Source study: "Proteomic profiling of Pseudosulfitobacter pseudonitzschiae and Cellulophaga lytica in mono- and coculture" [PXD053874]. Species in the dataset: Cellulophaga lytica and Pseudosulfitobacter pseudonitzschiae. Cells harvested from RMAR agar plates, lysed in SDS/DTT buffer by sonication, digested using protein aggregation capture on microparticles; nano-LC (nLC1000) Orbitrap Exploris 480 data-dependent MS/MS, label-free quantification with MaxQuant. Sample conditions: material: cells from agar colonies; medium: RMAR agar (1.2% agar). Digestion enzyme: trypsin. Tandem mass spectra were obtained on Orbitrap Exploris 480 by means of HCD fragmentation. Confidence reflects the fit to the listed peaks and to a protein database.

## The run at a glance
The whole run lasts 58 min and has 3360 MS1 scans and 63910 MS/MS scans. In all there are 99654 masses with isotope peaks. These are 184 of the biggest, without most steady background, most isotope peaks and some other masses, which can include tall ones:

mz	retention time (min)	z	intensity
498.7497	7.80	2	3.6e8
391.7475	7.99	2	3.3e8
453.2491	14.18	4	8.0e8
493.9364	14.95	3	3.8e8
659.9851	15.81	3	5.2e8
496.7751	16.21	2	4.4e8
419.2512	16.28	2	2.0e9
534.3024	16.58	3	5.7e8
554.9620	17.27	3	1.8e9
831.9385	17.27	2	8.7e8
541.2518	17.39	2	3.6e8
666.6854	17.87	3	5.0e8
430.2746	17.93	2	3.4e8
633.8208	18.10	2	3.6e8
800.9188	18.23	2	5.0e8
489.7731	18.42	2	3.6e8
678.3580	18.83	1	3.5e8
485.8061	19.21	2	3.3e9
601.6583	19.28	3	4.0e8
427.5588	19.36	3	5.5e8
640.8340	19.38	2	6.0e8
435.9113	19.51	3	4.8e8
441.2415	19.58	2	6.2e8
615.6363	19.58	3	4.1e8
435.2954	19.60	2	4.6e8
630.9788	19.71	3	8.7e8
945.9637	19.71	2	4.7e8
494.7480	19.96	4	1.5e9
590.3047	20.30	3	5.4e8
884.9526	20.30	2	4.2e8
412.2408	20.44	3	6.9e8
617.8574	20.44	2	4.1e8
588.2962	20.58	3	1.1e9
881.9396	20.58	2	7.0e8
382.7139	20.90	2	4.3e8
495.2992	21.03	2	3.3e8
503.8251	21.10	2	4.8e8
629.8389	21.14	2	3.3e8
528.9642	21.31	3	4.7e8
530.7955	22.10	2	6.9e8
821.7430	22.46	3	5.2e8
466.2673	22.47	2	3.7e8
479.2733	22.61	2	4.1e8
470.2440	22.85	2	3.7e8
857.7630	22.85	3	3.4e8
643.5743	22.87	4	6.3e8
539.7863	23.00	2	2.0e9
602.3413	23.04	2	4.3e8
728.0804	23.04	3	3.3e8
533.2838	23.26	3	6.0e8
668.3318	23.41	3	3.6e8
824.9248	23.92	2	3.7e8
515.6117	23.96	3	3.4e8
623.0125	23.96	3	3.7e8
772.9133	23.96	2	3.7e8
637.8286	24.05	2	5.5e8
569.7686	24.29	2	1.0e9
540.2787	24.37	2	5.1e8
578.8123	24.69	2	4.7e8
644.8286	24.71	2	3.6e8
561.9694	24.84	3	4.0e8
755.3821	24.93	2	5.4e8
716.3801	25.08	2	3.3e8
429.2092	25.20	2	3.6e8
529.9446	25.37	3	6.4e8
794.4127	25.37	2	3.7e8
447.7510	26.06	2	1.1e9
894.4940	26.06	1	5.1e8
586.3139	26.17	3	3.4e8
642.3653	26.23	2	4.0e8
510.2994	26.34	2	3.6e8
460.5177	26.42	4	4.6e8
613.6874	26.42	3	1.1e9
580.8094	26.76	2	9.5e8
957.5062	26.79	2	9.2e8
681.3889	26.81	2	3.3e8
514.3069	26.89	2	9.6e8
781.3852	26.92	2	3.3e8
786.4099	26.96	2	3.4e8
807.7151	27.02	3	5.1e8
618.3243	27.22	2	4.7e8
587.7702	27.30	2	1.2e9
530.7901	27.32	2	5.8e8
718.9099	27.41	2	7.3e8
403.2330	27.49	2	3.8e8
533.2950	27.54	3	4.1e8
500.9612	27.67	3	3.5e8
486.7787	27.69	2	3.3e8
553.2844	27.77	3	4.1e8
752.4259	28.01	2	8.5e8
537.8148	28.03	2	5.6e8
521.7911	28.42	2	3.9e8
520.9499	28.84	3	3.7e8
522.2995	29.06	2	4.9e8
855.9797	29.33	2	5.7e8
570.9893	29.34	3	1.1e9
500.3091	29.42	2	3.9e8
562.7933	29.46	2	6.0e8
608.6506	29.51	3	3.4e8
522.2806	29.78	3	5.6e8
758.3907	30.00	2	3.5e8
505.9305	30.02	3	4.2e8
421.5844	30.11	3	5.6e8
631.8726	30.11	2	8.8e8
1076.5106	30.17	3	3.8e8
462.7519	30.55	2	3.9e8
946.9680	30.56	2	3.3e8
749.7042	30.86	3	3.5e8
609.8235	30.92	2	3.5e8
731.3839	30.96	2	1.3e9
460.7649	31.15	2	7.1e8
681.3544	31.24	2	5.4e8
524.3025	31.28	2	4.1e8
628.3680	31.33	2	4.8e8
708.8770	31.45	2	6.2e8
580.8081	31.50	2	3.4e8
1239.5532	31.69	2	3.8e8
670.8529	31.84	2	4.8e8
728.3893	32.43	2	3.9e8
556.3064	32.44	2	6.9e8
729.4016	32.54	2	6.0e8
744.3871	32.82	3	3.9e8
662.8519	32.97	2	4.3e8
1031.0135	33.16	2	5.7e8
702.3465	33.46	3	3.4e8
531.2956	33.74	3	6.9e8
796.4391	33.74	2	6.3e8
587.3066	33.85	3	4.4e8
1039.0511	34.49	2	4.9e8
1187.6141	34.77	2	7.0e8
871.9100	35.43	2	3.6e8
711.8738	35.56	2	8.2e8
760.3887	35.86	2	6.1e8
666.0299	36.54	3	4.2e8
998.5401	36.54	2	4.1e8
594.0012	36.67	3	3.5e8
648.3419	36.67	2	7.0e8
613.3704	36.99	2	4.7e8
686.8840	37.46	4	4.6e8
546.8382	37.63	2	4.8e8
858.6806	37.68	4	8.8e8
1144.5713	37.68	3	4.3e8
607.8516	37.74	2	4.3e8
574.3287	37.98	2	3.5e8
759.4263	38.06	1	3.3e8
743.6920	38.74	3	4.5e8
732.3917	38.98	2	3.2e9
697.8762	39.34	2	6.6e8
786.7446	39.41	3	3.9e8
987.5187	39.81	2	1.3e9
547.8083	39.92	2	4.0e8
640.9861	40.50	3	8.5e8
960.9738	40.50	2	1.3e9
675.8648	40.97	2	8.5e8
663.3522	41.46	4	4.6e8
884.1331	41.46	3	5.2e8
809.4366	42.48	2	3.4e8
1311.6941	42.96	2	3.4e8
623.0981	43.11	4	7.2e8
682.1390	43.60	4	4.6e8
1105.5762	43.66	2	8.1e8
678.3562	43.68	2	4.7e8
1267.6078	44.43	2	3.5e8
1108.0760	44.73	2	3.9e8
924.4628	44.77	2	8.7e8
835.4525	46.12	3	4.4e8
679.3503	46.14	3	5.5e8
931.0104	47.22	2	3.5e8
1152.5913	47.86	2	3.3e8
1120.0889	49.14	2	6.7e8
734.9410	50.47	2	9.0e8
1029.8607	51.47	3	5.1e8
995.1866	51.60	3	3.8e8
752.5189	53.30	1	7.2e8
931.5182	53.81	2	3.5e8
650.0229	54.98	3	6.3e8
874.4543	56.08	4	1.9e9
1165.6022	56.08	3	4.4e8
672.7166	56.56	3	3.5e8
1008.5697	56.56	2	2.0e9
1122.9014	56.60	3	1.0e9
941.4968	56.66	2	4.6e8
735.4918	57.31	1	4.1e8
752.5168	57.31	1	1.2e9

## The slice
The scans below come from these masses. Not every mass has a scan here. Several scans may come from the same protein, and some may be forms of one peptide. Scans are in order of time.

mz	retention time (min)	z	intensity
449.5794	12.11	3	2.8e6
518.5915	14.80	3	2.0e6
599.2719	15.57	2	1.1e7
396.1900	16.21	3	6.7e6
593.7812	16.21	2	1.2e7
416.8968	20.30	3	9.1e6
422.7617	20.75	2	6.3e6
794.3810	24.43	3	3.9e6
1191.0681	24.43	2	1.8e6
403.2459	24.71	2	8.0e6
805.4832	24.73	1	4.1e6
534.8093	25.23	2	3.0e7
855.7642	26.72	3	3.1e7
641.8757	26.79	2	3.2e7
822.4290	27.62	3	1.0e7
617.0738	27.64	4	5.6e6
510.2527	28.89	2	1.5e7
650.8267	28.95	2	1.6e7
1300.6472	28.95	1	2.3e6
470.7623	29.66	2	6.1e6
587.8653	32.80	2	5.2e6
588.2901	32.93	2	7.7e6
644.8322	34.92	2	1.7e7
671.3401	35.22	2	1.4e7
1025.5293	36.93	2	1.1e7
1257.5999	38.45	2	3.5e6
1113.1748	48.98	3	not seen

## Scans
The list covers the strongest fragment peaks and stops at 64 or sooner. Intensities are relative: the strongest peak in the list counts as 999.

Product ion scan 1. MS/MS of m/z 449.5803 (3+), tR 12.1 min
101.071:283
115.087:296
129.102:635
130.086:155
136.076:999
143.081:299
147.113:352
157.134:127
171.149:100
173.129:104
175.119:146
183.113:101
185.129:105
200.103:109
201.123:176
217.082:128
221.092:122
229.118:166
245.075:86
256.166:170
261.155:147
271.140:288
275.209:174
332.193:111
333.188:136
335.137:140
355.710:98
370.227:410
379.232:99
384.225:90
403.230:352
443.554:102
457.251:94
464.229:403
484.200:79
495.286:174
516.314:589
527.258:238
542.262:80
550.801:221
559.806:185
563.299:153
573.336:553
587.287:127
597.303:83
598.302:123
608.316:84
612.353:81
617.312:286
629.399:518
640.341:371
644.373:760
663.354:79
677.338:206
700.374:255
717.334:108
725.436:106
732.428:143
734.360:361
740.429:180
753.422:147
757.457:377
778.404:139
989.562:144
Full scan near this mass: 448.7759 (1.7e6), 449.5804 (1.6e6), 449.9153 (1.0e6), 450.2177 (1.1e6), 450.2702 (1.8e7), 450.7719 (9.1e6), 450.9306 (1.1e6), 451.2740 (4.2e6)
Annotation:
| m/z | ion |
|---|---|
| 129.102 | y1-H2O |
| 130.086 | y1-NH3 |
| 147.113 | y1 |
| 201.123 | a2 |
| 229.118 | b2 |
| 275.209 | y2 |
| 484.200 | b5-H2O |
| 495.286 | y9++ |
| 550.801 | y10-H2O++ |
| 559.806 | y10++ |
| 608.316 | y11-H2O++ |
| 617.312 | y11++ |
| 732.428 | y6 |
| 989.562 | y9 |
Suggested sequence: LDEGSLDVKDKK
Match confidence: almost certain, 99%
Source protein: Uncharacterized protein (Celly_1607, F0RA87)
Further peaks fit a co-eluting peptide: AAQIIAANK, charge 2, m/z 450.27; its peaks: b2 143.081, y2 261.155, b3 271.140, y3 332.193, b4 384.225, y4 403.230, y5 516.314, y6 629.399, b8 753.422, y7 757.457

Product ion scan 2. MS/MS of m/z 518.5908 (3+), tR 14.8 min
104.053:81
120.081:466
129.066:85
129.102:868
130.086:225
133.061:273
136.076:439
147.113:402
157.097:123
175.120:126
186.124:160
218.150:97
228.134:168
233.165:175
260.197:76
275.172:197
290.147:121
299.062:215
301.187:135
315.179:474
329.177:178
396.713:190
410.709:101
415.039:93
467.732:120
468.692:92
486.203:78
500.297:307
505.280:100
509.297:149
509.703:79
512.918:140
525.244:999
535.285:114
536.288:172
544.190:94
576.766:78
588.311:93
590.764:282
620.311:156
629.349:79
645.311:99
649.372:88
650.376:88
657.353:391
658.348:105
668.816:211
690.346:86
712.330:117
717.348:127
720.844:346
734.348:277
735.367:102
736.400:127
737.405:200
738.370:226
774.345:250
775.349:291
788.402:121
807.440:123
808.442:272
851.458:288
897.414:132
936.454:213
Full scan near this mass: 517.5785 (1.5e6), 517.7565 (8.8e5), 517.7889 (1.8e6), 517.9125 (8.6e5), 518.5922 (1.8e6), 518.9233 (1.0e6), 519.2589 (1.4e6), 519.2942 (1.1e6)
Annotation:
| m/z | ion |
|---|---|
| 104.053 | imm M |
| 129.102 | y1-H2O |
| 130.086 | y1-NH3 |
| 136.076 | imm Y |
| 147.113 | y1 |
| 218.150 | y2 |
| 228.134 | int. VGA |
| 275.172 | y3 |
| 329.177 | b5++ |
| 410.709 | b6++ |
| 467.732 | b7++ |
| 505.280 | y5 |
| 512.918 | precursor-NH3+++ |
| 525.244 | b8++ |
| 590.764 | b9++ |
| 620.311 | y6 |
| 629.349 | a5 |
| 657.353 | b5 |
| 668.816 | b11++ |
| 712.330 | y12-NH3++ |
| 720.844 | y12++ |
| 734.348 | y7 |
| 897.414 | y8 |
Suggested sequence: ISRYHYNDMVGAK
Match confidence: almost certain, 99%
Source protein: Uncharacterized protein (Celly_1607, F0RA87)

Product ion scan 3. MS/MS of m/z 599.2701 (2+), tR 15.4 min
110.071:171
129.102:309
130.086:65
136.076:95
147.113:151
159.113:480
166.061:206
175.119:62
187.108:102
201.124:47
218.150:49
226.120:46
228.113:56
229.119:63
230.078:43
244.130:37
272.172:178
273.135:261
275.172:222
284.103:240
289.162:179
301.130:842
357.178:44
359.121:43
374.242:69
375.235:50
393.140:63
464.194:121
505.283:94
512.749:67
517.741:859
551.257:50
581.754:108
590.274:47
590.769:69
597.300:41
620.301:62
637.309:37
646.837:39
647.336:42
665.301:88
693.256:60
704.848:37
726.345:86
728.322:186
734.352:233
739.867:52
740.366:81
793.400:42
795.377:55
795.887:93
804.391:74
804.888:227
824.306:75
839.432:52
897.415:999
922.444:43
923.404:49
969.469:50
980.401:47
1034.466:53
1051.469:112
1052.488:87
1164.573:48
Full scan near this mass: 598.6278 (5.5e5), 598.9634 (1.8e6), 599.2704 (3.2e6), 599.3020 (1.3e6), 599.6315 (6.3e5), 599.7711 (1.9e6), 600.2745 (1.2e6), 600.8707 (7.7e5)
Against scan 2, this peptide measures about 356.22 Da lighter. Recurring here: that scan's y1, y2, y3, y5, y7 and y8. Moved by the same mass: that scan's b5 to 301.130 (b2 here).
Annotation:
| m/z | ion |
|---|---|
| 110.071 | imm H |
| 129.102 | y1-H2O |
| 130.086 | y1-NH3 |
| 136.076 | imm Y |
| 147.113 | y1 |
| 201.124 | y2-NH3 |
| 218.150 | y2 |
| 230.078 | int. ND |
| 273.135 | a2 |
| 275.172 | y3 |
| 301.130 | b2 |
| 374.242 | y4 |
| 393.140 | int. YND |
| 464.194 | b3 |
| 505.283 | y5 |
| 517.741 | y9++ |
| 734.352 | y7 |
| 824.306 | b6 |
| 897.415 | y8 |
| 980.401 | b8 |
| 1034.466 | y9 |
Suggested sequence: YHYNDMVGAK
Match confidence: highly likely, 90%
Source protein: Uncharacterized protein (Celly_1607, F0RA87)

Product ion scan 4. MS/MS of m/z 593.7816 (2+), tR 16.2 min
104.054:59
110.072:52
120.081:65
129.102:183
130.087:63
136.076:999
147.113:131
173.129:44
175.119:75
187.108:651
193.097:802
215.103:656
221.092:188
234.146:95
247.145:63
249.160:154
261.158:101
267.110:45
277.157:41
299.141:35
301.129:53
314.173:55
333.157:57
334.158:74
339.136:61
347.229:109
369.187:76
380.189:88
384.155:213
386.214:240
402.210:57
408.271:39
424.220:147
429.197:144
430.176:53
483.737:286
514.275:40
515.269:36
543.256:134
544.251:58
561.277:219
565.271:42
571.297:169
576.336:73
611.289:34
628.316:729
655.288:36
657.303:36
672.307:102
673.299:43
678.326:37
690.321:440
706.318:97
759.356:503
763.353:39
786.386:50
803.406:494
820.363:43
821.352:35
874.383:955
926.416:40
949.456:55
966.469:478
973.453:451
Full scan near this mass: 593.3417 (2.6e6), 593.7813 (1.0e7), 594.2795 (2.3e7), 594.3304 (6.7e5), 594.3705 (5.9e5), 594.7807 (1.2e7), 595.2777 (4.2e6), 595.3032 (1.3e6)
Annotation:
| m/z | ion |
|---|---|
| 110.072 | imm H |
| 129.102 | y1-H2O |
| 130.087 | y1-NH3 |
| 136.076 | imm Y |
| 147.113 | y1 |
| 193.097 | a2 |
| 221.092 | b2 |
| 249.160 | int. YI-CO |
| 261.158 | y2 |
| 267.110 | int. EH |
| 277.157 | int. YI |
| 301.129 | int. HY |
| 384.155 | b3 |
| 402.210 | y6++ |
| 424.220 | y3 |
| 430.176 | int. EHY |
| 483.737 | y7++ |
| 543.256 | int. YIEH |
| 544.251 | y4-NH3 |
| 561.277 | y4 |
| 565.271 | y8++ |
| 672.307 | y5-H2O |
| 673.299 | y5-NH3 |
| 690.321 | y5 |
| 786.386 | y6-NH3 |
| 803.406 | y6 |
| 926.416 | b7 |
| 949.456 | y7-NH3 |
| 966.469 | y7 |
Suggested sequence: GYYIEHYNK
Match confidence: almost certain, 99%
Source protein: Uncharacterized protein (Celly_1607, F0RA87)
Further peaks fit a co-eluting peptide: DVVDMGGQPNR, charge 2, m/z 594.28; its peaks: y1 175.119, b2 215.103, b3 314.173, y3 386.214, b4 429.197, y4 514.275, y5 571.297, y6 628.316, y7 759.356, y8 874.383, y9 973.453

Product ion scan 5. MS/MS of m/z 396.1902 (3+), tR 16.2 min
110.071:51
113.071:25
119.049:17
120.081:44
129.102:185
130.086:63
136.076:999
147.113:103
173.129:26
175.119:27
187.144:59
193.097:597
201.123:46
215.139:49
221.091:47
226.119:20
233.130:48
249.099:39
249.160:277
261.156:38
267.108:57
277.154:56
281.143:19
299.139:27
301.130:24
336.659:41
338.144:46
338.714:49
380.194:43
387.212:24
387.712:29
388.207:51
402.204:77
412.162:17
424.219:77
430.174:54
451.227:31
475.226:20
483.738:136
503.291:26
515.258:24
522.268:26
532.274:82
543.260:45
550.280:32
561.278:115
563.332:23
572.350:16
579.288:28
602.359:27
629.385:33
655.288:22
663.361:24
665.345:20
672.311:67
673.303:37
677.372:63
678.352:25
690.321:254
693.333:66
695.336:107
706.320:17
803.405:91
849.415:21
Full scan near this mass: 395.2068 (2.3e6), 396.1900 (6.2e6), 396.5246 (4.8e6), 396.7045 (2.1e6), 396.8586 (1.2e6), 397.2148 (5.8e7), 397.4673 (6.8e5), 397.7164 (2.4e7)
The same neutral mass as scan 4, in a different charge state and at about the same time. The peaks in common include that scan's y1, y2, y3, y4, y5, y6, y6++ and y7++.
Annotation:
| m/z | ion |
|---|---|
| 110.071 | imm H |
| 129.102 | y1-H2O |
| 130.086 | y1-NH3 |
| 136.076 | imm Y |
| 147.113 | y1 |
| 193.097 | a2 |
| 221.091 | b2 |
| 249.099 | int. EH-H2O |
| 249.160 | int. YI-CO |
| 261.156 | y2 |
| 267.108 | int. EH |
| 277.154 | int. YI |
| 281.143 | y4++ |
| 301.130 | int. HY |
| 336.659 | y5-H2O++ |
| 380.194 | int. IEH |
| 402.204 | y6++ |
| 412.162 | int. EHY-H2O |
| 424.219 | y3 |
| 430.174 | int. EHY |
| 475.226 | y7-NH3++ |
| 483.738 | y7++ |
| 543.260 | int. YIEH |
| 561.278 | y4 |
| 672.311 | y5-H2O |
| 690.321 | y5 |
| 803.405 | y6 |
Suggested sequence: GYYIEHYNK
Match confidence: almost certain, 99%
Source protein: Uncharacterized protein (Celly_1607, F0RA87)

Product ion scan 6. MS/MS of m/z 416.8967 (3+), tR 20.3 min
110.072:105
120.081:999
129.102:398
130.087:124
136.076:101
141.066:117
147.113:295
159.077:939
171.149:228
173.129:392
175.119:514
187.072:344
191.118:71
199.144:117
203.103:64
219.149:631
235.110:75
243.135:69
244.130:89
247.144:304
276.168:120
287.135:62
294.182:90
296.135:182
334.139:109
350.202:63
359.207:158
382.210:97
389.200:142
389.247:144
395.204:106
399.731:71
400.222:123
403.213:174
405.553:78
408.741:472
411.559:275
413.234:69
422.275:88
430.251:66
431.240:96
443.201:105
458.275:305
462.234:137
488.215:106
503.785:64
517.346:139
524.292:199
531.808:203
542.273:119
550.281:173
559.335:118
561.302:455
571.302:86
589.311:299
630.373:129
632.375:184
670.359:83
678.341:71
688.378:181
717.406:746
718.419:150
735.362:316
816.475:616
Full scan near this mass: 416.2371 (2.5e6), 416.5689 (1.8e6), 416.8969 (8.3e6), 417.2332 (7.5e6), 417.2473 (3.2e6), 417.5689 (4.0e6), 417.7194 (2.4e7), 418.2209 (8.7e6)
Annotation:
| m/z | ion |
|---|---|
| 110.072 | imm H |
| 120.081 | imm F |
| 129.102 | y1-H2O |
| 130.087 | y1-NH3 |
| 147.113 | y1 |
| 159.077 | a2 |
| 171.149 | int. VV-CO |
| 187.072 | b2 |
| 199.144 | int. VV |
| 219.149 | int. FV-CO |
| 247.144 | int. FV |
| 296.135 | int. SAH |
| 334.139 | b3 |
| 350.202 | y6-H2O++ |
| 359.207 | y6++ |
| 395.204 | int. VSAH |
| 399.731 | y7-H2O++ |
| 408.741 | y7++ |
| 422.275 | y3 |
| 443.201 | int. SAHF |
| 458.275 | y8++ |
| 531.808 | y9++ |
| 559.335 | y4 |
| 630.373 | y5 |
| 717.406 | y6 |
| 816.475 | y7 |
Suggested sequence: DAFVVSAHFKK
Match confidence: almost certain, 98%
Source protein: Uncharacterized protein (Celly_1607, F0RA87)
Further peaks fit a co-eluting peptide: VGQFPMR, charge 2, m/z 417.72; its peaks: y1 175.119, y3 403.213, y4 550.281, y5 678.341, y6 735.362

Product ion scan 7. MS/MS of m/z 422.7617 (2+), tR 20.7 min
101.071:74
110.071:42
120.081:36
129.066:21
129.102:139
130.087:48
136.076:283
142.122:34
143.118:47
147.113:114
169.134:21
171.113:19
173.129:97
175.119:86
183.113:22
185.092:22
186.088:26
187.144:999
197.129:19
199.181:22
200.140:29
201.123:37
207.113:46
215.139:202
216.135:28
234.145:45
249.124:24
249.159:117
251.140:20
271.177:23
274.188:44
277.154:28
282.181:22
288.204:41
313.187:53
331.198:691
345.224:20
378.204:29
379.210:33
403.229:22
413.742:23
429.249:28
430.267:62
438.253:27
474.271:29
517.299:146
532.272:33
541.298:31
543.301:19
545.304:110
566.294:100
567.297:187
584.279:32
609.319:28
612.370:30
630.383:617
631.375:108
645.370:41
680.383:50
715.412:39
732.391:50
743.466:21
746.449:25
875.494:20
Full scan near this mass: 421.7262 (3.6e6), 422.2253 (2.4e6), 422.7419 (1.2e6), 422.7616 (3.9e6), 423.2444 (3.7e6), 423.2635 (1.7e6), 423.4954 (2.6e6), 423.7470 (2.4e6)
Annotation:
| m/z | ion |
|---|---|
| 129.102 | y1-H2O |
| 130.087 | y1-NH3 |
| 147.113 | y1 |
| 173.129 | int. LS-CO |
| 183.113 | int. LS-H2O |
| 185.092 | int. PS |
| 187.144 | a2 |
| 197.129 | b2-H2O |
| 201.123 | int. LS |
| 215.139 | b2 |
| 216.135 | y2-H2O |
| 234.145 | y2 |
| 313.187 | y3-H2O |
| 331.198 | y3 |
| 430.267 | y4 |
| 517.299 | y5 |
| 612.370 | y6-H2O |
| 630.383 | y6 |
| 743.466 | y7 |
Suggested sequence: TILSVPSK
Match confidence: almost certain, 99%
Source protein: Uncharacterized protein (Celly_1607, F0RA87)

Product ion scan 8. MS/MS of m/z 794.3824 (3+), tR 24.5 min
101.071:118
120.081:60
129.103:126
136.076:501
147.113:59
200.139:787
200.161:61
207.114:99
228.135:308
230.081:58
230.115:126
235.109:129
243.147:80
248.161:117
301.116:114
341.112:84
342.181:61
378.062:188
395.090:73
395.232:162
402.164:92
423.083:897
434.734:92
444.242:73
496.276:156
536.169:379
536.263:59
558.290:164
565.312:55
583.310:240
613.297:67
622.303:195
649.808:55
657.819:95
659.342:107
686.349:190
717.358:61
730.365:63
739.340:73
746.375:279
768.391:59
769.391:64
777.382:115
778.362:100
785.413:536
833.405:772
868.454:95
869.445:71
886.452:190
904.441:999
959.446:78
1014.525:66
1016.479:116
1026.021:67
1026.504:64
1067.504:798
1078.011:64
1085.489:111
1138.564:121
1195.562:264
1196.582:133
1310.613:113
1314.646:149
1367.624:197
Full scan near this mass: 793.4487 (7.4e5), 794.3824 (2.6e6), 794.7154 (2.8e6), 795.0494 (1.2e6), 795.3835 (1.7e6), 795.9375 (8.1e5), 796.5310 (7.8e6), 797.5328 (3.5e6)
Annotation:
| m/z | ion |
|---|---|
| 101.071 | imm Q |
| 120.081 | imm F |
| 129.103 | y1-H2O |
| 136.076 | imm Y |
| 147.113 | y1 |
| 200.139 | a2 |
| 207.114 | int. AY-CO |
| 228.135 | b2 |
| 230.115 | int. TQ |
| 235.109 | int. AY |
| 243.147 | int. NK |
| 248.161 | y2 |
| 301.116 | int. QGD |
| 342.181 | b3 |
| 395.232 | y3 |
| 402.164 | int. TQGD |
| 434.734 | b8-H2O++ |
| 496.276 | y4 |
| 583.310 | y5 |
| 613.297 | b12-H2O++ |
| 622.303 | b12++ |
| 657.819 | b13++ |
| 686.349 | b6 |
| 739.340 | b14++ |
| 746.375 | y6 |
| 768.391 | b7-NH3 |
| 785.413 | b7 |
| 833.405 | y7 |
| 868.454 | b8-H2O |
| 869.445 | b8-NH3 |
| 886.452 | b8 |
| 904.441 | y8 |
| 1014.525 | b9 |
| 1067.504 | y9 |
| 1195.562 | y11 |
| 1310.613 | y12 |
| 1314.646 | b13 |
| 1367.624 | y13 |
Suggested sequence: NINKSEVTQGDGAYASYSTFTK
Match confidence: almost certain, 99%
Source protein: Uncharacterized protein (Celly_1607, F0RA87)

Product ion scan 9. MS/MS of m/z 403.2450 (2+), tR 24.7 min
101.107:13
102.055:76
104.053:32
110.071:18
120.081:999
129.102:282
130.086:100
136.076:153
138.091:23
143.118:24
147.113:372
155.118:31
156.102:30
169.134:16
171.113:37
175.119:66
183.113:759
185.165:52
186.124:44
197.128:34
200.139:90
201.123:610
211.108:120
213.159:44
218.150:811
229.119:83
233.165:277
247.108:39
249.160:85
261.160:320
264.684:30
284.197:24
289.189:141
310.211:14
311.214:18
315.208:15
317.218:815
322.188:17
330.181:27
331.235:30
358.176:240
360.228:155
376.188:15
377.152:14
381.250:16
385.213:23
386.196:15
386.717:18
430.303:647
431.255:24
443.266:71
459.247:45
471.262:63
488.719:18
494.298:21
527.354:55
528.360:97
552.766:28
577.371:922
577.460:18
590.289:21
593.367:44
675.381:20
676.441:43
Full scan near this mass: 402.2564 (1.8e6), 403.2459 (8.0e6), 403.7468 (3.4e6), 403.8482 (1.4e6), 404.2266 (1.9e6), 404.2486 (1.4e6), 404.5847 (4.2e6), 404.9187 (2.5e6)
Annotation:
| m/z | ion |
|---|---|
| 101.107 | imm K |
| 102.055 | a1 |
| 120.081 | imm F |
| 129.102 | y1-H2O |
| 130.086 | y1-NH3 |
| 143.118 | int. VA-CO |
| 147.113 | y1 |
| 171.113 | int. VA |
| 185.165 | int. LV-CO |
| 200.139 | y2-H2O |
| 201.123 | a2 |
| 211.108 | b2-H2O |
| 213.159 | int. LV |
| 218.150 | y2 |
| 229.119 | b2 |
| 233.165 | int. FL-CO |
| 261.160 | int. FL |
| 284.197 | int. LVA |
| 289.189 | y5++ |
| 317.218 | y3 |
| 358.176 | b3-H2O |
| 360.228 | int. VFL |
| 376.188 | b3 |
| 430.303 | y4 |
| 471.262 | b4-H2O |
| 577.371 | y5 |
| 676.441 | y6 |
Suggested sequence: EVFLVAK
Match confidence: almost certain, 99%
Source protein: Uncharacterized protein (Celly_1607, F0RA87)

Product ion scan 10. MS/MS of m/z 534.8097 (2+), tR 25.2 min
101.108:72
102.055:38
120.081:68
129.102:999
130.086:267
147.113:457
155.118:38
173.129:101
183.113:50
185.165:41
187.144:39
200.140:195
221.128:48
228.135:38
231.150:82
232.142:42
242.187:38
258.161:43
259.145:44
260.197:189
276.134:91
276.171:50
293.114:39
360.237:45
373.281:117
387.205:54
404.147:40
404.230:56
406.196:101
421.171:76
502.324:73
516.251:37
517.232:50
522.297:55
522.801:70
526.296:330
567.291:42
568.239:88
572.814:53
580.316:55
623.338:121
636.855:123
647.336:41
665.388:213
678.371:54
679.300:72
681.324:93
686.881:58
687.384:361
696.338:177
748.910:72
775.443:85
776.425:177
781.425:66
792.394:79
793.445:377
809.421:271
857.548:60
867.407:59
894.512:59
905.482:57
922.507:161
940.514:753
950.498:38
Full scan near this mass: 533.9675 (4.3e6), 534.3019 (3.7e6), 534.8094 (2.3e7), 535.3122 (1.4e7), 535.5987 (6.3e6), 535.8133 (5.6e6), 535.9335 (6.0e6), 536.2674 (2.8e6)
Annotation:
| m/z | ion |
|---|---|
| 101.108 | a1 |
| 102.055 | imm E |
| 120.081 | imm F |
| 129.102 | y1-H2O |
| 130.086 | y1-NH3 |
| 147.113 | y1 |
| 242.187 | y2-H2O |
| 258.161 | b2-H2O |
| 259.145 | b2-NH3 |
| 260.197 | y2 |
| 276.134 | int. FQ |
| 276.171 | b2 |
| 293.114 | int. YE |
| 373.281 | y3 |
| 387.205 | b3-NH3 |
| 404.230 | b3 |
| 406.196 | int. YEL |
| 421.171 | int. QYE |
| 502.324 | y4 |
| 526.296 | precursor-NH3++ |
| 567.291 | b4 |
| 568.239 | int. FQYE |
| 665.388 | y5 |
| 696.338 | b5 |
| 775.443 | y6-H2O |
| 776.425 | y6-NH3 |
| 781.425 | a6 |
| 792.394 | b6-NH3 |
| 793.445 | y6 |
| 809.421 | b6 |
| 894.512 | a7 |
| 905.482 | b7-NH3 |
| 922.507 | b7 |
| 940.514 | y7 |
Suggested sequence: KFQYELLK
Match confidence: almost certain, 99%
Source protein: Uncharacterized protein (Celly_1607, F0RA87)

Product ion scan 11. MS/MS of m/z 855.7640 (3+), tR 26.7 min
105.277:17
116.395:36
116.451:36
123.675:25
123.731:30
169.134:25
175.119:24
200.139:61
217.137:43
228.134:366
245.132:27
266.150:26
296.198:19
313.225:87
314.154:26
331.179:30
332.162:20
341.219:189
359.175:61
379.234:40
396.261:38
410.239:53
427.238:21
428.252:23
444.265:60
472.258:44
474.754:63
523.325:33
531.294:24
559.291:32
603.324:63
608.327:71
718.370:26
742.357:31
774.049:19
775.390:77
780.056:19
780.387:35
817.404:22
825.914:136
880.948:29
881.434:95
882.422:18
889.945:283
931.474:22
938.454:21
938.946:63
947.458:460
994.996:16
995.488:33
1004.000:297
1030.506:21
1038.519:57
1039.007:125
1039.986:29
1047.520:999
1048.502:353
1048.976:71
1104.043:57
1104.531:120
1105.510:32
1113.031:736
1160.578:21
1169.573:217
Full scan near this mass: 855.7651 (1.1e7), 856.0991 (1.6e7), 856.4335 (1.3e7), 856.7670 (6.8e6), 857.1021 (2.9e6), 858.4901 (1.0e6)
Annotation: none
Suggested sequence: unknown

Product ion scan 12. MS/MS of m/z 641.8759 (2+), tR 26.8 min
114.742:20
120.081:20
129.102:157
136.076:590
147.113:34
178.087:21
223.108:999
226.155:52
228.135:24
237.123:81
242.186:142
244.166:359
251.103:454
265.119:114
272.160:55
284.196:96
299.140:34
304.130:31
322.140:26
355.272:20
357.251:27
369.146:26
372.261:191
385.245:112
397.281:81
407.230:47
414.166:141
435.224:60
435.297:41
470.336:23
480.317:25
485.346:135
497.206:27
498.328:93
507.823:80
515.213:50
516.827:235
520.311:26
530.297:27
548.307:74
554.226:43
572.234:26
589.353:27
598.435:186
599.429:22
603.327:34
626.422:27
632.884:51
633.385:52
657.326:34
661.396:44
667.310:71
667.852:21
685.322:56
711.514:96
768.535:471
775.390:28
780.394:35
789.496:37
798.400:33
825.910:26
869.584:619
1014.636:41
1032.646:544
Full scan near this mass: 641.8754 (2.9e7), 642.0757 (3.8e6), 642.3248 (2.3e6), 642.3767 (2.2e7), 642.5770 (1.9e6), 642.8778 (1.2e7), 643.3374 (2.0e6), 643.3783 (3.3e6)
Annotation:
| m/z | ion |
|---|---|
| 129.102 | y1-H2O |
| 136.076 | imm Y |
| 147.113 | y1 |
| 223.108 | a2 |
| 226.155 | y2-H2O |
| 237.123 | int. YT-CO |
| 242.186 | int. LK |
| 244.166 | y2 |
| 251.103 | b2 |
| 265.119 | int. YT |
| 272.160 | int. TGL |
| 284.196 | int. GLI |
| 304.130 | int. YTG-H2O |
| 322.140 | int. YTG |
| 355.272 | int. ILK |
| 372.261 | y3 |
| 385.245 | int. TGLI |
| 397.281 | int. GLIL |
| 414.166 | b3 |
| 435.224 | int. YTGL |
| 435.297 | y8++ |
| 485.346 | y4 |
| 497.206 | b4-H2O |
| 507.823 | y9-H2O++ |
| 515.213 | b4 |
| 516.827 | y9++ |
| 554.226 | b5-H2O |
| 572.234 | b5 |
| 589.353 | y10-H2O++ |
| 598.435 | y5 |
| 657.326 | a6 |
| 667.310 | b6-H2O |
| 685.322 | b6 |
| 711.514 | y6 |
| 768.535 | y7 |
| 780.394 | b7-H2O |
| 798.400 | b7 |
| 869.584 | y8 |
| 1014.636 | y9-H2O |
| 1032.646 | y9 |
Suggested sequence: SYYTGLILKPK
Match confidence: almost certain, 99%
Source protein: Uncharacterized protein (Celly_1607, F0RA87)

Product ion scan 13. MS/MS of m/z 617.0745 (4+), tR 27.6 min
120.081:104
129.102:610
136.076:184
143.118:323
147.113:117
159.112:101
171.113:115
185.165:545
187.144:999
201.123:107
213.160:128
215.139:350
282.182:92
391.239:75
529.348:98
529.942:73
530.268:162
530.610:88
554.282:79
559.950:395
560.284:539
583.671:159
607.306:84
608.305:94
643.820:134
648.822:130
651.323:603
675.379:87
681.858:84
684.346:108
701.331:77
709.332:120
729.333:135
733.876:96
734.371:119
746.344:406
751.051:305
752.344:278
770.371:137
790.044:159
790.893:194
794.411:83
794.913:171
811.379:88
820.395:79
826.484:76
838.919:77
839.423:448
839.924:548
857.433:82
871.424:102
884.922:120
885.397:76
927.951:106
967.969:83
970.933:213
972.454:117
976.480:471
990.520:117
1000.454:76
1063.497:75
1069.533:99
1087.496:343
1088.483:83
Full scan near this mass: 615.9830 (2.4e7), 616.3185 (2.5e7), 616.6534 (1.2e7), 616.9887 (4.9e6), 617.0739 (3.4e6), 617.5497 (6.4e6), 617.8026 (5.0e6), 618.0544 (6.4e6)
Annotation:
| m/z | ion |
|---|---|
| 136.076 | imm Y |
| 187.144 | a2 |
| 215.139 | b2 |
| 648.822 | y10++ |
| 651.323 | y16+++ |
| 684.346 | y17+++ |
| 729.333 | y5 |
| 751.051 | y19+++ |
| 811.379 | y13-H2O++ |
| 820.395 | y13++ |
| 857.433 | y6 |
| 927.951 | y15++ |
| 967.969 | y16-NH3++ |
| 972.454 | y7 |
| 976.480 | y16++ |
| 1069.533 | y18++ |
Suggested sequence: TILSVPSKEVDNPLDKNYYNR
Match confidence: almost certain, 99%
Source protein: Uncharacterized protein (Celly_1607, F0RA87)

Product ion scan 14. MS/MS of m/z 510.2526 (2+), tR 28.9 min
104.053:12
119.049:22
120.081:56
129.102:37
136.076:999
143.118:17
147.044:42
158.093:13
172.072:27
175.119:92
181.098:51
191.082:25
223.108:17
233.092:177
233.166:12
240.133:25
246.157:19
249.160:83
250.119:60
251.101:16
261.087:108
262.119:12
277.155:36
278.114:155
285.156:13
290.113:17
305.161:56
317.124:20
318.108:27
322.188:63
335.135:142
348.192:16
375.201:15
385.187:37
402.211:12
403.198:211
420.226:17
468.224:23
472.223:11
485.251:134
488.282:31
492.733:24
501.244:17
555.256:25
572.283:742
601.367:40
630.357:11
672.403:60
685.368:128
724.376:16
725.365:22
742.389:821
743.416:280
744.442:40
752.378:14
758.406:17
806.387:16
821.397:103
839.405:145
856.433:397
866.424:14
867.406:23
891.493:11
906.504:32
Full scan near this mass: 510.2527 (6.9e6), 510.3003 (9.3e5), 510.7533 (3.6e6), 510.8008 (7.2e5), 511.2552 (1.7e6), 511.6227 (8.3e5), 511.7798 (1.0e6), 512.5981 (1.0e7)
Annotation:
| m/z | ion |
|---|---|
| 120.081 | imm F |
| 136.076 | imm Y |
| 158.093 | y1-NH3 |
| 172.072 | int. NG |
| 175.119 | y1 |
| 223.108 | int. SY-CO |
| 233.092 | int. SY-H2O |
| 250.119 | a2 |
| 251.101 | int. SY |
| 261.087 | b2-NH3 |
| 278.114 | b2 |
| 285.156 | int. NGL |
| 305.161 | y2-NH3 |
| 317.124 | b3-H2O |
| 318.108 | b3-NH3 |
| 322.188 | y2 |
| 335.135 | b3 |
| 468.224 | y3-NH3 |
| 485.251 | y3 |
| 501.244 | precursor-H2O++ |
| 555.256 | y4-NH3 |
| 572.283 | y4 |
| 685.368 | y5 |
| 724.376 | y6-H2O |
| 725.365 | y6-NH3 |
| 742.389 | y6 |
| 839.405 | y7-NH3 |
| 856.433 | y7 |
Suggested sequence: YNGLSYFR
Match confidence: almost certain, 99%
Source protein: Uncharacterized protein (Celly_1607, F0RA87)

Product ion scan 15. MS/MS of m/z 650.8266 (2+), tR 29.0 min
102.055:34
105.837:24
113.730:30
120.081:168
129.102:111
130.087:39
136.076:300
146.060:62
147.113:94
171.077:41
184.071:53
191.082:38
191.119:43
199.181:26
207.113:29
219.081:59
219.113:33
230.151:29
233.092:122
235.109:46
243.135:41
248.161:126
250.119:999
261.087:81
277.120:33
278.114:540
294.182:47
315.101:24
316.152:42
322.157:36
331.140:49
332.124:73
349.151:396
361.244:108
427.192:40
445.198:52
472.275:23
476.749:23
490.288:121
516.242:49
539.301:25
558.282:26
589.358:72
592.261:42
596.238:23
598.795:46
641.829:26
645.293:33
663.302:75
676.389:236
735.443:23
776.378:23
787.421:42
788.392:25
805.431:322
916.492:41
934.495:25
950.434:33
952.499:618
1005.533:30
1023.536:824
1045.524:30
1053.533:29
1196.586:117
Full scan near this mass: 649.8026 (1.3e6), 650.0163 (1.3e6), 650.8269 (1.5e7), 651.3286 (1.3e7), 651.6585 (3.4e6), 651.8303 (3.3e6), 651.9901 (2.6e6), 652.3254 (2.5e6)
Annotation:
| m/z | ion |
|---|---|
| 102.055 | imm E |
| 120.081 | imm F |
| 129.102 | y1-H2O |
| 130.087 | y1-NH3 |
| 136.076 | imm Y |
| 147.113 | y1 |
| 191.119 | int. AF-CO |
| 207.113 | int. YA-CO |
| 219.113 | int. AF |
| 230.151 | y2-H2O |
| 235.109 | int. YA |
| 243.135 | int. EI |
| 248.161 | y2 |
| 250.119 | a2 |
| 261.087 | b2-NH3 |
| 277.120 | int. FE |
| 278.114 | b2 |
| 316.152 | int. ESV |
| 331.140 | b3-H2O |
| 332.124 | b3-NH3 |
| 349.151 | b3 |
| 361.244 | y3 |
| 472.275 | y4-H2O |
| 476.749 | y8++ |
| 490.288 | y4 |
| 589.358 | y5 |
| 676.389 | y6 |
| 787.421 | y7-H2O |
| 805.431 | y7 |
| 934.495 | y8-H2O |
| 952.499 | y8 |
| 1005.533 | y9-H2O |
| 1023.536 | y9 |
Suggested sequence: NYAFESVEITK
Match confidence: almost certain, 99%
Source protein: Uncharacterized protein (Celly_1607, F0RA87)

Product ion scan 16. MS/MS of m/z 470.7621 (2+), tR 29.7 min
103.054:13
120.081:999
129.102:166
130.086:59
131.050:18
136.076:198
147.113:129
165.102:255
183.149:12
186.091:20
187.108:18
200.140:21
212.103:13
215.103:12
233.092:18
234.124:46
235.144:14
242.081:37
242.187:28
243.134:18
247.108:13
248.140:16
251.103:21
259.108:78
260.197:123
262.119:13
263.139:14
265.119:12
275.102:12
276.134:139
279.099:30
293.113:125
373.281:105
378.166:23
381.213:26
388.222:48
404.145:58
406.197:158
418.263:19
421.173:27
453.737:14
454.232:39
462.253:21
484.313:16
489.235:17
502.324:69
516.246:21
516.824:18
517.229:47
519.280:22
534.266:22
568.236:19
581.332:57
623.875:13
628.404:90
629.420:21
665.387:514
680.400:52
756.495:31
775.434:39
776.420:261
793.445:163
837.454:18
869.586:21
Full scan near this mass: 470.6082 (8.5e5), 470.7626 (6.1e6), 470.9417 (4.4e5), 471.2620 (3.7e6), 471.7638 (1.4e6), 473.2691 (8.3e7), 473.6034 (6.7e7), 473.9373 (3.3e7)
Compared with scan 10, the neutral mass is about 128.10 Da lighter. Shared peaks include that scan's y1, y2, y3, y4, y5 and y6. Shifted by that mass: that scan's b3 to 276.134 (b2 here), b5 to 568.236 (b4 here).
Annotation:
| m/z | ion |
|---|---|
| 120.081 | imm F |
| 129.102 | y1-H2O |
| 130.086 | y1-NH3 |
| 136.076 | imm Y |
| 147.113 | y1 |
| 242.187 | y2-H2O |
| 243.134 | int. EL |
| 248.140 | a2 |
| 259.108 | b2-NH3 |
| 260.197 | y2 |
| 265.119 | int. YE-CO |
| 275.102 | int. YE-H2O |
| 276.134 | b2 |
| 293.113 | int. YE |
| 373.281 | y3 |
| 388.222 | y6-H2O++ |
| 406.197 | int. YEL |
| 421.173 | int. QYE |
| 484.313 | y4-H2O |
| 502.324 | y4 |
| 519.280 | int. YELL |
| 568.236 | b4 |
| 665.387 | y5 |
| 775.434 | y6-H2O |
| 776.420 | y6-NH3 |
| 793.445 | y6 |
Suggested sequence: FQYELLK
Match confidence: almost certain, 99%
Source protein: Uncharacterized protein (Celly_1607, F0RA87)

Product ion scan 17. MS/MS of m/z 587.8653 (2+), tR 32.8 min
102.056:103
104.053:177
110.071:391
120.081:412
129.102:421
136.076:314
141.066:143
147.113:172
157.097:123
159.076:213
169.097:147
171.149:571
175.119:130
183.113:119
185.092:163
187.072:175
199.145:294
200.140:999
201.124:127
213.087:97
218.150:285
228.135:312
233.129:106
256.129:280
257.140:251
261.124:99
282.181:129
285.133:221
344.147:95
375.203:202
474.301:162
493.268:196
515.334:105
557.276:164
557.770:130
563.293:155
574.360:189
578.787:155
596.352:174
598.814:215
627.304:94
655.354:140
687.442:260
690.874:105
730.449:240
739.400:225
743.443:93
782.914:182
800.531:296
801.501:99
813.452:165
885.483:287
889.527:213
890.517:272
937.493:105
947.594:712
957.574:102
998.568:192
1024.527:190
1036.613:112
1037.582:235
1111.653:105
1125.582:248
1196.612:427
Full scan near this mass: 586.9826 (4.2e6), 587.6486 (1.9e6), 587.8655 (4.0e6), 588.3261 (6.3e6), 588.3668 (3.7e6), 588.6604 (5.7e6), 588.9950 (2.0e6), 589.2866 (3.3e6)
Annotation:
| m/z | ion |
|---|---|
| 120.081 | imm F |
| 129.102 | y1-H2O |
| 147.113 | y1 |
| 200.140 | a2 |
| 201.124 | y2-NH3 |
| 218.150 | y2 |
| 228.135 | b2 |
| 375.203 | b3 |
| 474.301 | y8++ |
| 574.360 | y5 |
| 687.442 | y6 |
| 800.531 | y7 |
| 947.594 | y8 |
| 957.574 | b8 |
Suggested sequence: NIFLIKLDAK
Match confidence: almost certain, 99%
Source protein: Uncharacterized protein (Celly_1607, F0RA87)

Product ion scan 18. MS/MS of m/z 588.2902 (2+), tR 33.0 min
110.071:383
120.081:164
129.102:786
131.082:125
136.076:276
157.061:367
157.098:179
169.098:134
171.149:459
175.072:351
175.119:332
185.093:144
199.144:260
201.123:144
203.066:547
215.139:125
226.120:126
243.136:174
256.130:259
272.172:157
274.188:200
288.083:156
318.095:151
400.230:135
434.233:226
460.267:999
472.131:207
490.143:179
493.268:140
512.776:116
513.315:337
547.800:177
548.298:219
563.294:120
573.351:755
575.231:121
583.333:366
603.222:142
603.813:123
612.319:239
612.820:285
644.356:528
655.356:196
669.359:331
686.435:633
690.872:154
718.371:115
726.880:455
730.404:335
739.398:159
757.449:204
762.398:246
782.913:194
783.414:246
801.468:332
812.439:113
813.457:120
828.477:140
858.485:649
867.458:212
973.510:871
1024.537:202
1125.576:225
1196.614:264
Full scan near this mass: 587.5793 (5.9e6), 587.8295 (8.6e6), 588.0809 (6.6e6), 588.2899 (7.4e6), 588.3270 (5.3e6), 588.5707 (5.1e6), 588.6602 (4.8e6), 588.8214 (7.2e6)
Annotation:
| m/z | ion |
|---|---|
| 175.072 | a2 |
| 175.119 | y1 |
| 203.066 | b2 |
| 274.188 | y2 |
| 288.083 | int. DDG |
| 318.095 | b3 |
| 460.267 | y3 |
| 472.131 | b5-H2O |
| 490.143 | b5 |
| 573.351 | y4 |
| 575.231 | a6 |
| 603.222 | b6 |
| 686.435 | y5 |
| 801.468 | y6 |
| 858.485 | y7 |
| 973.510 | y8 |
Suggested sequence: SDDGDLIWVR
Match confidence: almost certain, 99%
Source protein: Uncharacterized protein (Celly_1607, F0RA87)

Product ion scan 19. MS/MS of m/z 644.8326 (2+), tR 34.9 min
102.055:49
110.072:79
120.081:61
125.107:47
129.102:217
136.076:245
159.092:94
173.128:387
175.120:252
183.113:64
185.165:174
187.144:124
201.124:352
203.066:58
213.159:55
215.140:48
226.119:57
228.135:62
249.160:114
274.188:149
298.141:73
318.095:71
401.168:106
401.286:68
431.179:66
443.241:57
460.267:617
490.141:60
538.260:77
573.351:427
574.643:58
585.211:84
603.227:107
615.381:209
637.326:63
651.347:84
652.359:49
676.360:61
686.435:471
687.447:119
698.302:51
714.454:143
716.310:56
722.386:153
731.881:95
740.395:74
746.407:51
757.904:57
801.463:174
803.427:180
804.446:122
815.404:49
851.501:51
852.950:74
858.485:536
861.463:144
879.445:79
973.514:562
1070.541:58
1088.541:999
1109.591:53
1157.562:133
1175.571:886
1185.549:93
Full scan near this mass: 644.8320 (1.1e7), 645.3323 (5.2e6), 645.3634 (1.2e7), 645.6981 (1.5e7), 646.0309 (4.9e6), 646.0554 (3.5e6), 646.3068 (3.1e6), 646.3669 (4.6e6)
Relative to scan 18, this peptide measures about 113.08 Da heavier. Shared peaks include that scan's y1, y2, y3, y4, y5, y6, y7 and y8. Moved by the same mass: scan 18's b3 to 431.179 (b4 here), b5 to 603.227 (b6 here), b6 to 716.310 (b7 here).
Annotation:
| m/z | ion |
|---|---|
| 159.092 | imm W |
| 173.128 | a2 |
| 175.120 | y1 |
| 183.113 | b2-H2O |
| 201.124 | b2 |
| 203.066 | int. SD |
| 274.188 | y2 |
| 298.141 | b3-H2O |
| 318.095 | int. SDD |
| 401.168 | int. DGDL |
| 431.179 | b4 |
| 443.241 | y3-NH3 |
| 460.267 | y3 |
| 573.351 | y4 |
| 585.211 | b6-H2O |
| 603.227 | b6 |
| 686.435 | y5 |
| 698.302 | b7-H2O |
| 716.310 | b7 |
| 801.463 | y6 |
| 858.485 | y7 |
| 973.514 | y8 |
| 1088.541 | y9 |
| 1157.562 | y10-H2O |
| 1175.571 | y10 |
Suggested sequence: LSDDGDLIWVR
Match confidence: almost certain, 99%
Source protein: Uncharacterized protein (Celly_1607, F0RA87)

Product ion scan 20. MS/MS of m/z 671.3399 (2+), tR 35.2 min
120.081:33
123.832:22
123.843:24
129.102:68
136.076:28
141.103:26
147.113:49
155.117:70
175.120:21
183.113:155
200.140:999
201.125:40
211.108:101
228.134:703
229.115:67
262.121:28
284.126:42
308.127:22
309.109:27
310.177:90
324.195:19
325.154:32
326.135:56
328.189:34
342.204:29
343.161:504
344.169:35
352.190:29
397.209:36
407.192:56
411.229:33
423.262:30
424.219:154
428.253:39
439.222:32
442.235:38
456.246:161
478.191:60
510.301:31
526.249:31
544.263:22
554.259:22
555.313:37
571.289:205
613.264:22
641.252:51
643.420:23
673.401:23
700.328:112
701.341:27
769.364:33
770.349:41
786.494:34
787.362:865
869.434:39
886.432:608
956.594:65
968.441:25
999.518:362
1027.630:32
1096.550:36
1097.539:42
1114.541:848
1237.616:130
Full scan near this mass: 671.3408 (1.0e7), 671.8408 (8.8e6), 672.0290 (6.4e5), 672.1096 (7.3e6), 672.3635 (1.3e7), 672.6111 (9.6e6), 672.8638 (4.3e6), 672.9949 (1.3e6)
Annotation:
| m/z | ion |
|---|---|
| 120.081 | imm F |
| 129.102 | y1-H2O |
| 136.076 | imm Y |
| 147.113 | y1 |
| 200.140 | a2 |
| 211.108 | b2-NH3 |
| 228.134 | b2 |
| 262.121 | int. FN |
| 310.177 | y2 |
| 325.154 | b3-H2O |
| 326.135 | b3-NH3 |
| 328.189 | int. DLV |
| 342.204 | int. LDL |
| 343.161 | b3 |
| 407.192 | y3-NH3 |
| 424.219 | y3 |
| 428.253 | a4 |
| 439.222 | b4-NH3 |
| 456.246 | b4 |
| 478.191 | int. SEFN |
| 554.259 | y4-NH3 |
| 555.313 | b5 |
| 571.289 | y4 |
| 700.328 | y5 |
| 787.362 | y6 |
| 886.432 | y7 |
| 999.518 | y8 |
| 1114.541 | y9 |
Suggested sequence: NLDLVSEFNYK
Match confidence: almost certain, 99%
Source protein: Uncharacterized protein (Celly_1607, F0RA87)

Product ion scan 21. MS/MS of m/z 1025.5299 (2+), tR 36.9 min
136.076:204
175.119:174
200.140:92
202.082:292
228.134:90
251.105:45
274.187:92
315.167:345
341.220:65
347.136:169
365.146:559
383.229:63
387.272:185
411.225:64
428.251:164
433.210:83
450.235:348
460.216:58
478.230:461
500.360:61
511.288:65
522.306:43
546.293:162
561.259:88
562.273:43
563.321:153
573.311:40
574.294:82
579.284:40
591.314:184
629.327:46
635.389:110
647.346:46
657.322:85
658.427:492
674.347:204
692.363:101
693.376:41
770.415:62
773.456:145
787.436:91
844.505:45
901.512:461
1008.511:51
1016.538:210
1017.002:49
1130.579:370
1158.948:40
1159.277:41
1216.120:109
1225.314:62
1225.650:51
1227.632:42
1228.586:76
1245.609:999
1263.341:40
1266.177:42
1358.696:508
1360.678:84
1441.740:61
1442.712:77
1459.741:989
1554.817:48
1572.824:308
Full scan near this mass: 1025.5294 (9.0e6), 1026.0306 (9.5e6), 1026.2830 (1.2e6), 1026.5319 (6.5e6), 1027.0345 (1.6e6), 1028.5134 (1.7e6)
Annotation:
| m/z | ion |
|---|---|
| 136.076 | imm Y |
| 175.119 | y1 |
| 200.140 | int. NL-CO |
| 202.082 | int. SN |
| 228.134 | int. NL |
| 251.105 | b2 |
| 274.187 | y2 |
| 315.167 | int. SNL |
| 341.220 | int. NLL |
| 347.136 | b3-H2O |
| 365.146 | b3 |
| 387.272 | y3 |
| 428.251 | int. SNLL |
| 450.235 | a4 |
| 460.216 | b4-H2O |
| 478.230 | b4 |
| 500.360 | y4 |
| 563.321 | a5 |
| 591.314 | b5 |
| 658.427 | y6 |
| 674.347 | b6-H2O |
| 692.363 | b6 |
| 773.456 | y7 |
| 787.436 | b7-H2O |
| 901.512 | y9 |
| 1016.538 | y10 |
| 1130.579 | y11 |
| 1228.586 | y12-NH3 |
| 1245.609 | y12 |
| 1358.696 | y13 |
| 1441.740 | y14-H2O |
| 1442.712 | y14-NH3 |
| 1459.741 | y14 |
| 1554.817 | y15-H2O |
| 1572.824 | y15 |
Suggested sequence: YSNLLTIDNDGADGTILVR
Match confidence: almost certain, 99%
Source protein: Uncharacterized protein (Celly_1607, F0RA87)

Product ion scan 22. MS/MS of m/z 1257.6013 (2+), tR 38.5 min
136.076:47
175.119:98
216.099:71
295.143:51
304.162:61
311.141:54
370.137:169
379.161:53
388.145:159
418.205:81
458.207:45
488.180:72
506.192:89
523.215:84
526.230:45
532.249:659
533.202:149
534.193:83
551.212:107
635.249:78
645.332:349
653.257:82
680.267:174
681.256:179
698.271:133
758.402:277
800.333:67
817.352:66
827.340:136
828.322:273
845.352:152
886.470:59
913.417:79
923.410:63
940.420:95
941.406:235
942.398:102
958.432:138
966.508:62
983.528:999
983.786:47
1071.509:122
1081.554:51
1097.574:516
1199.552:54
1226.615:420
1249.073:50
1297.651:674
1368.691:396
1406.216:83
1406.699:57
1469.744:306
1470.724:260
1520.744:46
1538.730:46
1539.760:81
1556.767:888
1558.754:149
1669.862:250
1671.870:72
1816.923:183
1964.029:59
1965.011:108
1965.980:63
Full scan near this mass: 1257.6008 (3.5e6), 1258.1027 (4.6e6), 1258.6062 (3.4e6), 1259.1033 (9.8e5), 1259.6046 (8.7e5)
Annotation:
| m/z | ion |
|---|---|
| 136.076 | imm Y |
| 175.119 | y1 |
| 216.099 | int. NT |
| 295.143 | int. FF |
| 304.162 | y2 |
| 311.141 | int. YF |
| 370.137 | b4-H2O |
| 379.161 | int. NTY |
| 388.145 | b4 |
| 418.205 | y3 |
| 458.207 | int. YFF |
| 523.215 | a5 |
| 526.230 | int. NTYF |
| 532.249 | y4 |
| 533.202 | b5-H2O |
| 551.212 | b5 |
| 645.332 | y5 |
| 680.267 | b6-H2O |
| 681.256 | b6-NH3 |
| 817.352 | a7 |
| 827.340 | b7-H2O |
| 828.322 | b7-NH3 |
| 845.352 | b7 |
| 886.470 | y7 |
| 940.420 | b8-H2O |
| 941.406 | b8-NH3 |
| 958.432 | b8 |
| 966.508 | y8-NH3 |
| 983.528 | y8 |
| 1097.574 | y9 |
| 1226.615 | y10 |
| 1297.651 | y11 |
| 1368.691 | y12 |
| 1469.744 | y13 |
| 1556.767 | y14 |
| 1669.862 | y15 |
| 1816.923 | y16 |
Suggested sequence: GDNTYFFISTAAENPQLINNER
Match confidence: almost certain, 99%
Source protein: Uncharacterized protein (Celly_1607, F0RA87)

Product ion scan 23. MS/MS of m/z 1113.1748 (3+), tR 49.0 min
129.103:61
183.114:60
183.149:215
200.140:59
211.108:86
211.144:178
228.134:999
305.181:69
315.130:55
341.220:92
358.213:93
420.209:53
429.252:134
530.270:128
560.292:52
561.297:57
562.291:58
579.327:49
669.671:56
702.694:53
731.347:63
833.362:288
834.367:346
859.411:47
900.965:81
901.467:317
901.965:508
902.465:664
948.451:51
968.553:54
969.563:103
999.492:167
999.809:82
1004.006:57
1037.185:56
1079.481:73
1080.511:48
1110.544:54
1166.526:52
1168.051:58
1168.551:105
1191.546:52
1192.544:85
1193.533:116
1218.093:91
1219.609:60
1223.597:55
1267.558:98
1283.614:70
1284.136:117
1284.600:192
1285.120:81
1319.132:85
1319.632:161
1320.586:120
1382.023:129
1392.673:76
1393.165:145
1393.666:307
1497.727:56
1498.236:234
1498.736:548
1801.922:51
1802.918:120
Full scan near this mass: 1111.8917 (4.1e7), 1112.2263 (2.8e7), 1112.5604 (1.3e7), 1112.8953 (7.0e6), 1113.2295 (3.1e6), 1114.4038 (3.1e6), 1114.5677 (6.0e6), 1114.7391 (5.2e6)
Annotation:
| m/z | ion |
|---|---|
| 315.130 | b3 |
| 530.270 | y6 |
| 731.347 | y8 |
| 859.411 | y9 |
| 1079.481 | y11 |
| 1166.526 | y12 |
| 1267.558 | y13 |
| 1319.132 | y25++ |
| 1319.632 | y25++ 13C |
Suggested sequence: NAEIASDGSILFNAEEYFVTSGYQSNPGGGSR
Match confidence: highly likely, 90%
Source protein: Uncharacterized protein (Celly_1607, F0RA87)

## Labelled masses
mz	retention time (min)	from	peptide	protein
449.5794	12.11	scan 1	LDEGSLDVKDKK	Uncharacterized protein (F0RA87)
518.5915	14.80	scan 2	ISRYHYNDMVGAK	Uncharacterized protein (F0RA87)
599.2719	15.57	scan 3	YHYNDMVGAK	Uncharacterized protein (F0RA87)
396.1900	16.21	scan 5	GYYIEHYNK	Uncharacterized protein (F0RA87)
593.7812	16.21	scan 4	GYYIEHYNK	Uncharacterized protein (F0RA87)
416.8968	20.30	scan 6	DAFVVSAHFKK	Uncharacterized protein (F0RA87)
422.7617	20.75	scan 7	TILSVPSK	Uncharacterized protein (F0RA87)
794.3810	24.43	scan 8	NINKSEVTQGDGAYASYSTFTK	Uncharacterized protein (F0RA87)
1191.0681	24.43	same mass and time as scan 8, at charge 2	NINKSEVTQGDGAYASYSTFTK	Uncharacterized protein (F0RA87)
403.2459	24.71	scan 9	EVFLVAK	Uncharacterized protein (F0RA87)
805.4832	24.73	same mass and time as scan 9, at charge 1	EVFLVAK	Uncharacterized protein (F0RA87)
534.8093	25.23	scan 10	KFQYELLK	Uncharacterized protein (F0RA87)
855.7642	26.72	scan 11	not assigned	-
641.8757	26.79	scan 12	SYYTGLILKPK	Uncharacterized protein (F0RA87)
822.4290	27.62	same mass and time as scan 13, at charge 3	TILSVPSKEVDNPLDKNYYNR	Uncharacterized protein (F0RA87)
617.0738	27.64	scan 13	TILSVPSKEVDNPLDKNYYNR	Uncharacterized protein (F0RA87)
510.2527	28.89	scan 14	YNGLSYFR	Uncharacterized protein (F0RA87)
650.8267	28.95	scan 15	NYAFESVEITK	Uncharacterized protein (F0RA87)
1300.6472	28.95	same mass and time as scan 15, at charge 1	NYAFESVEITK	Uncharacterized protein (F0RA87)
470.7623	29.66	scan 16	FQYELLK	Uncharacterized protein (F0RA87)
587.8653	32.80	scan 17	NIFLIKLDAK	Uncharacterized protein (F0RA87)
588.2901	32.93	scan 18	SDDGDLIWVR	Uncharacterized protein (F0RA87)
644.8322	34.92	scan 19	LSDDGDLIWVR	Uncharacterized protein (F0RA87)
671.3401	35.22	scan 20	NLDLVSEFNYK	Uncharacterized protein (F0RA87)
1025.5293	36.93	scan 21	YSNLLTIDNDGADGTILVR	Uncharacterized protein (F0RA87)
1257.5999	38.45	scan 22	GDNTYFFISTAAENPQLINNER	Uncharacterized protein (F0RA87)
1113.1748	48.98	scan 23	NAEIASDGSILFNAEEYFVTSGYQSNPGGGSR	Uncharacterized protein (F0RA87)

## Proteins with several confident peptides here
- Scans 1, 2, 3, 4, 5, 6, 7, 8, 9, 10, 12, 13, 14, 15, 16, 17, 18, 19, 20, 21, 22 and 23: 21 peptides of Uncharacterized protein (Celly_1607, F0RA87). These scans cover residues 37-86, 134-154, 171-181, 212-222, 226-232, 246-253, 297-316, 345-376, 379-446 and 458-467 of its 514 residues.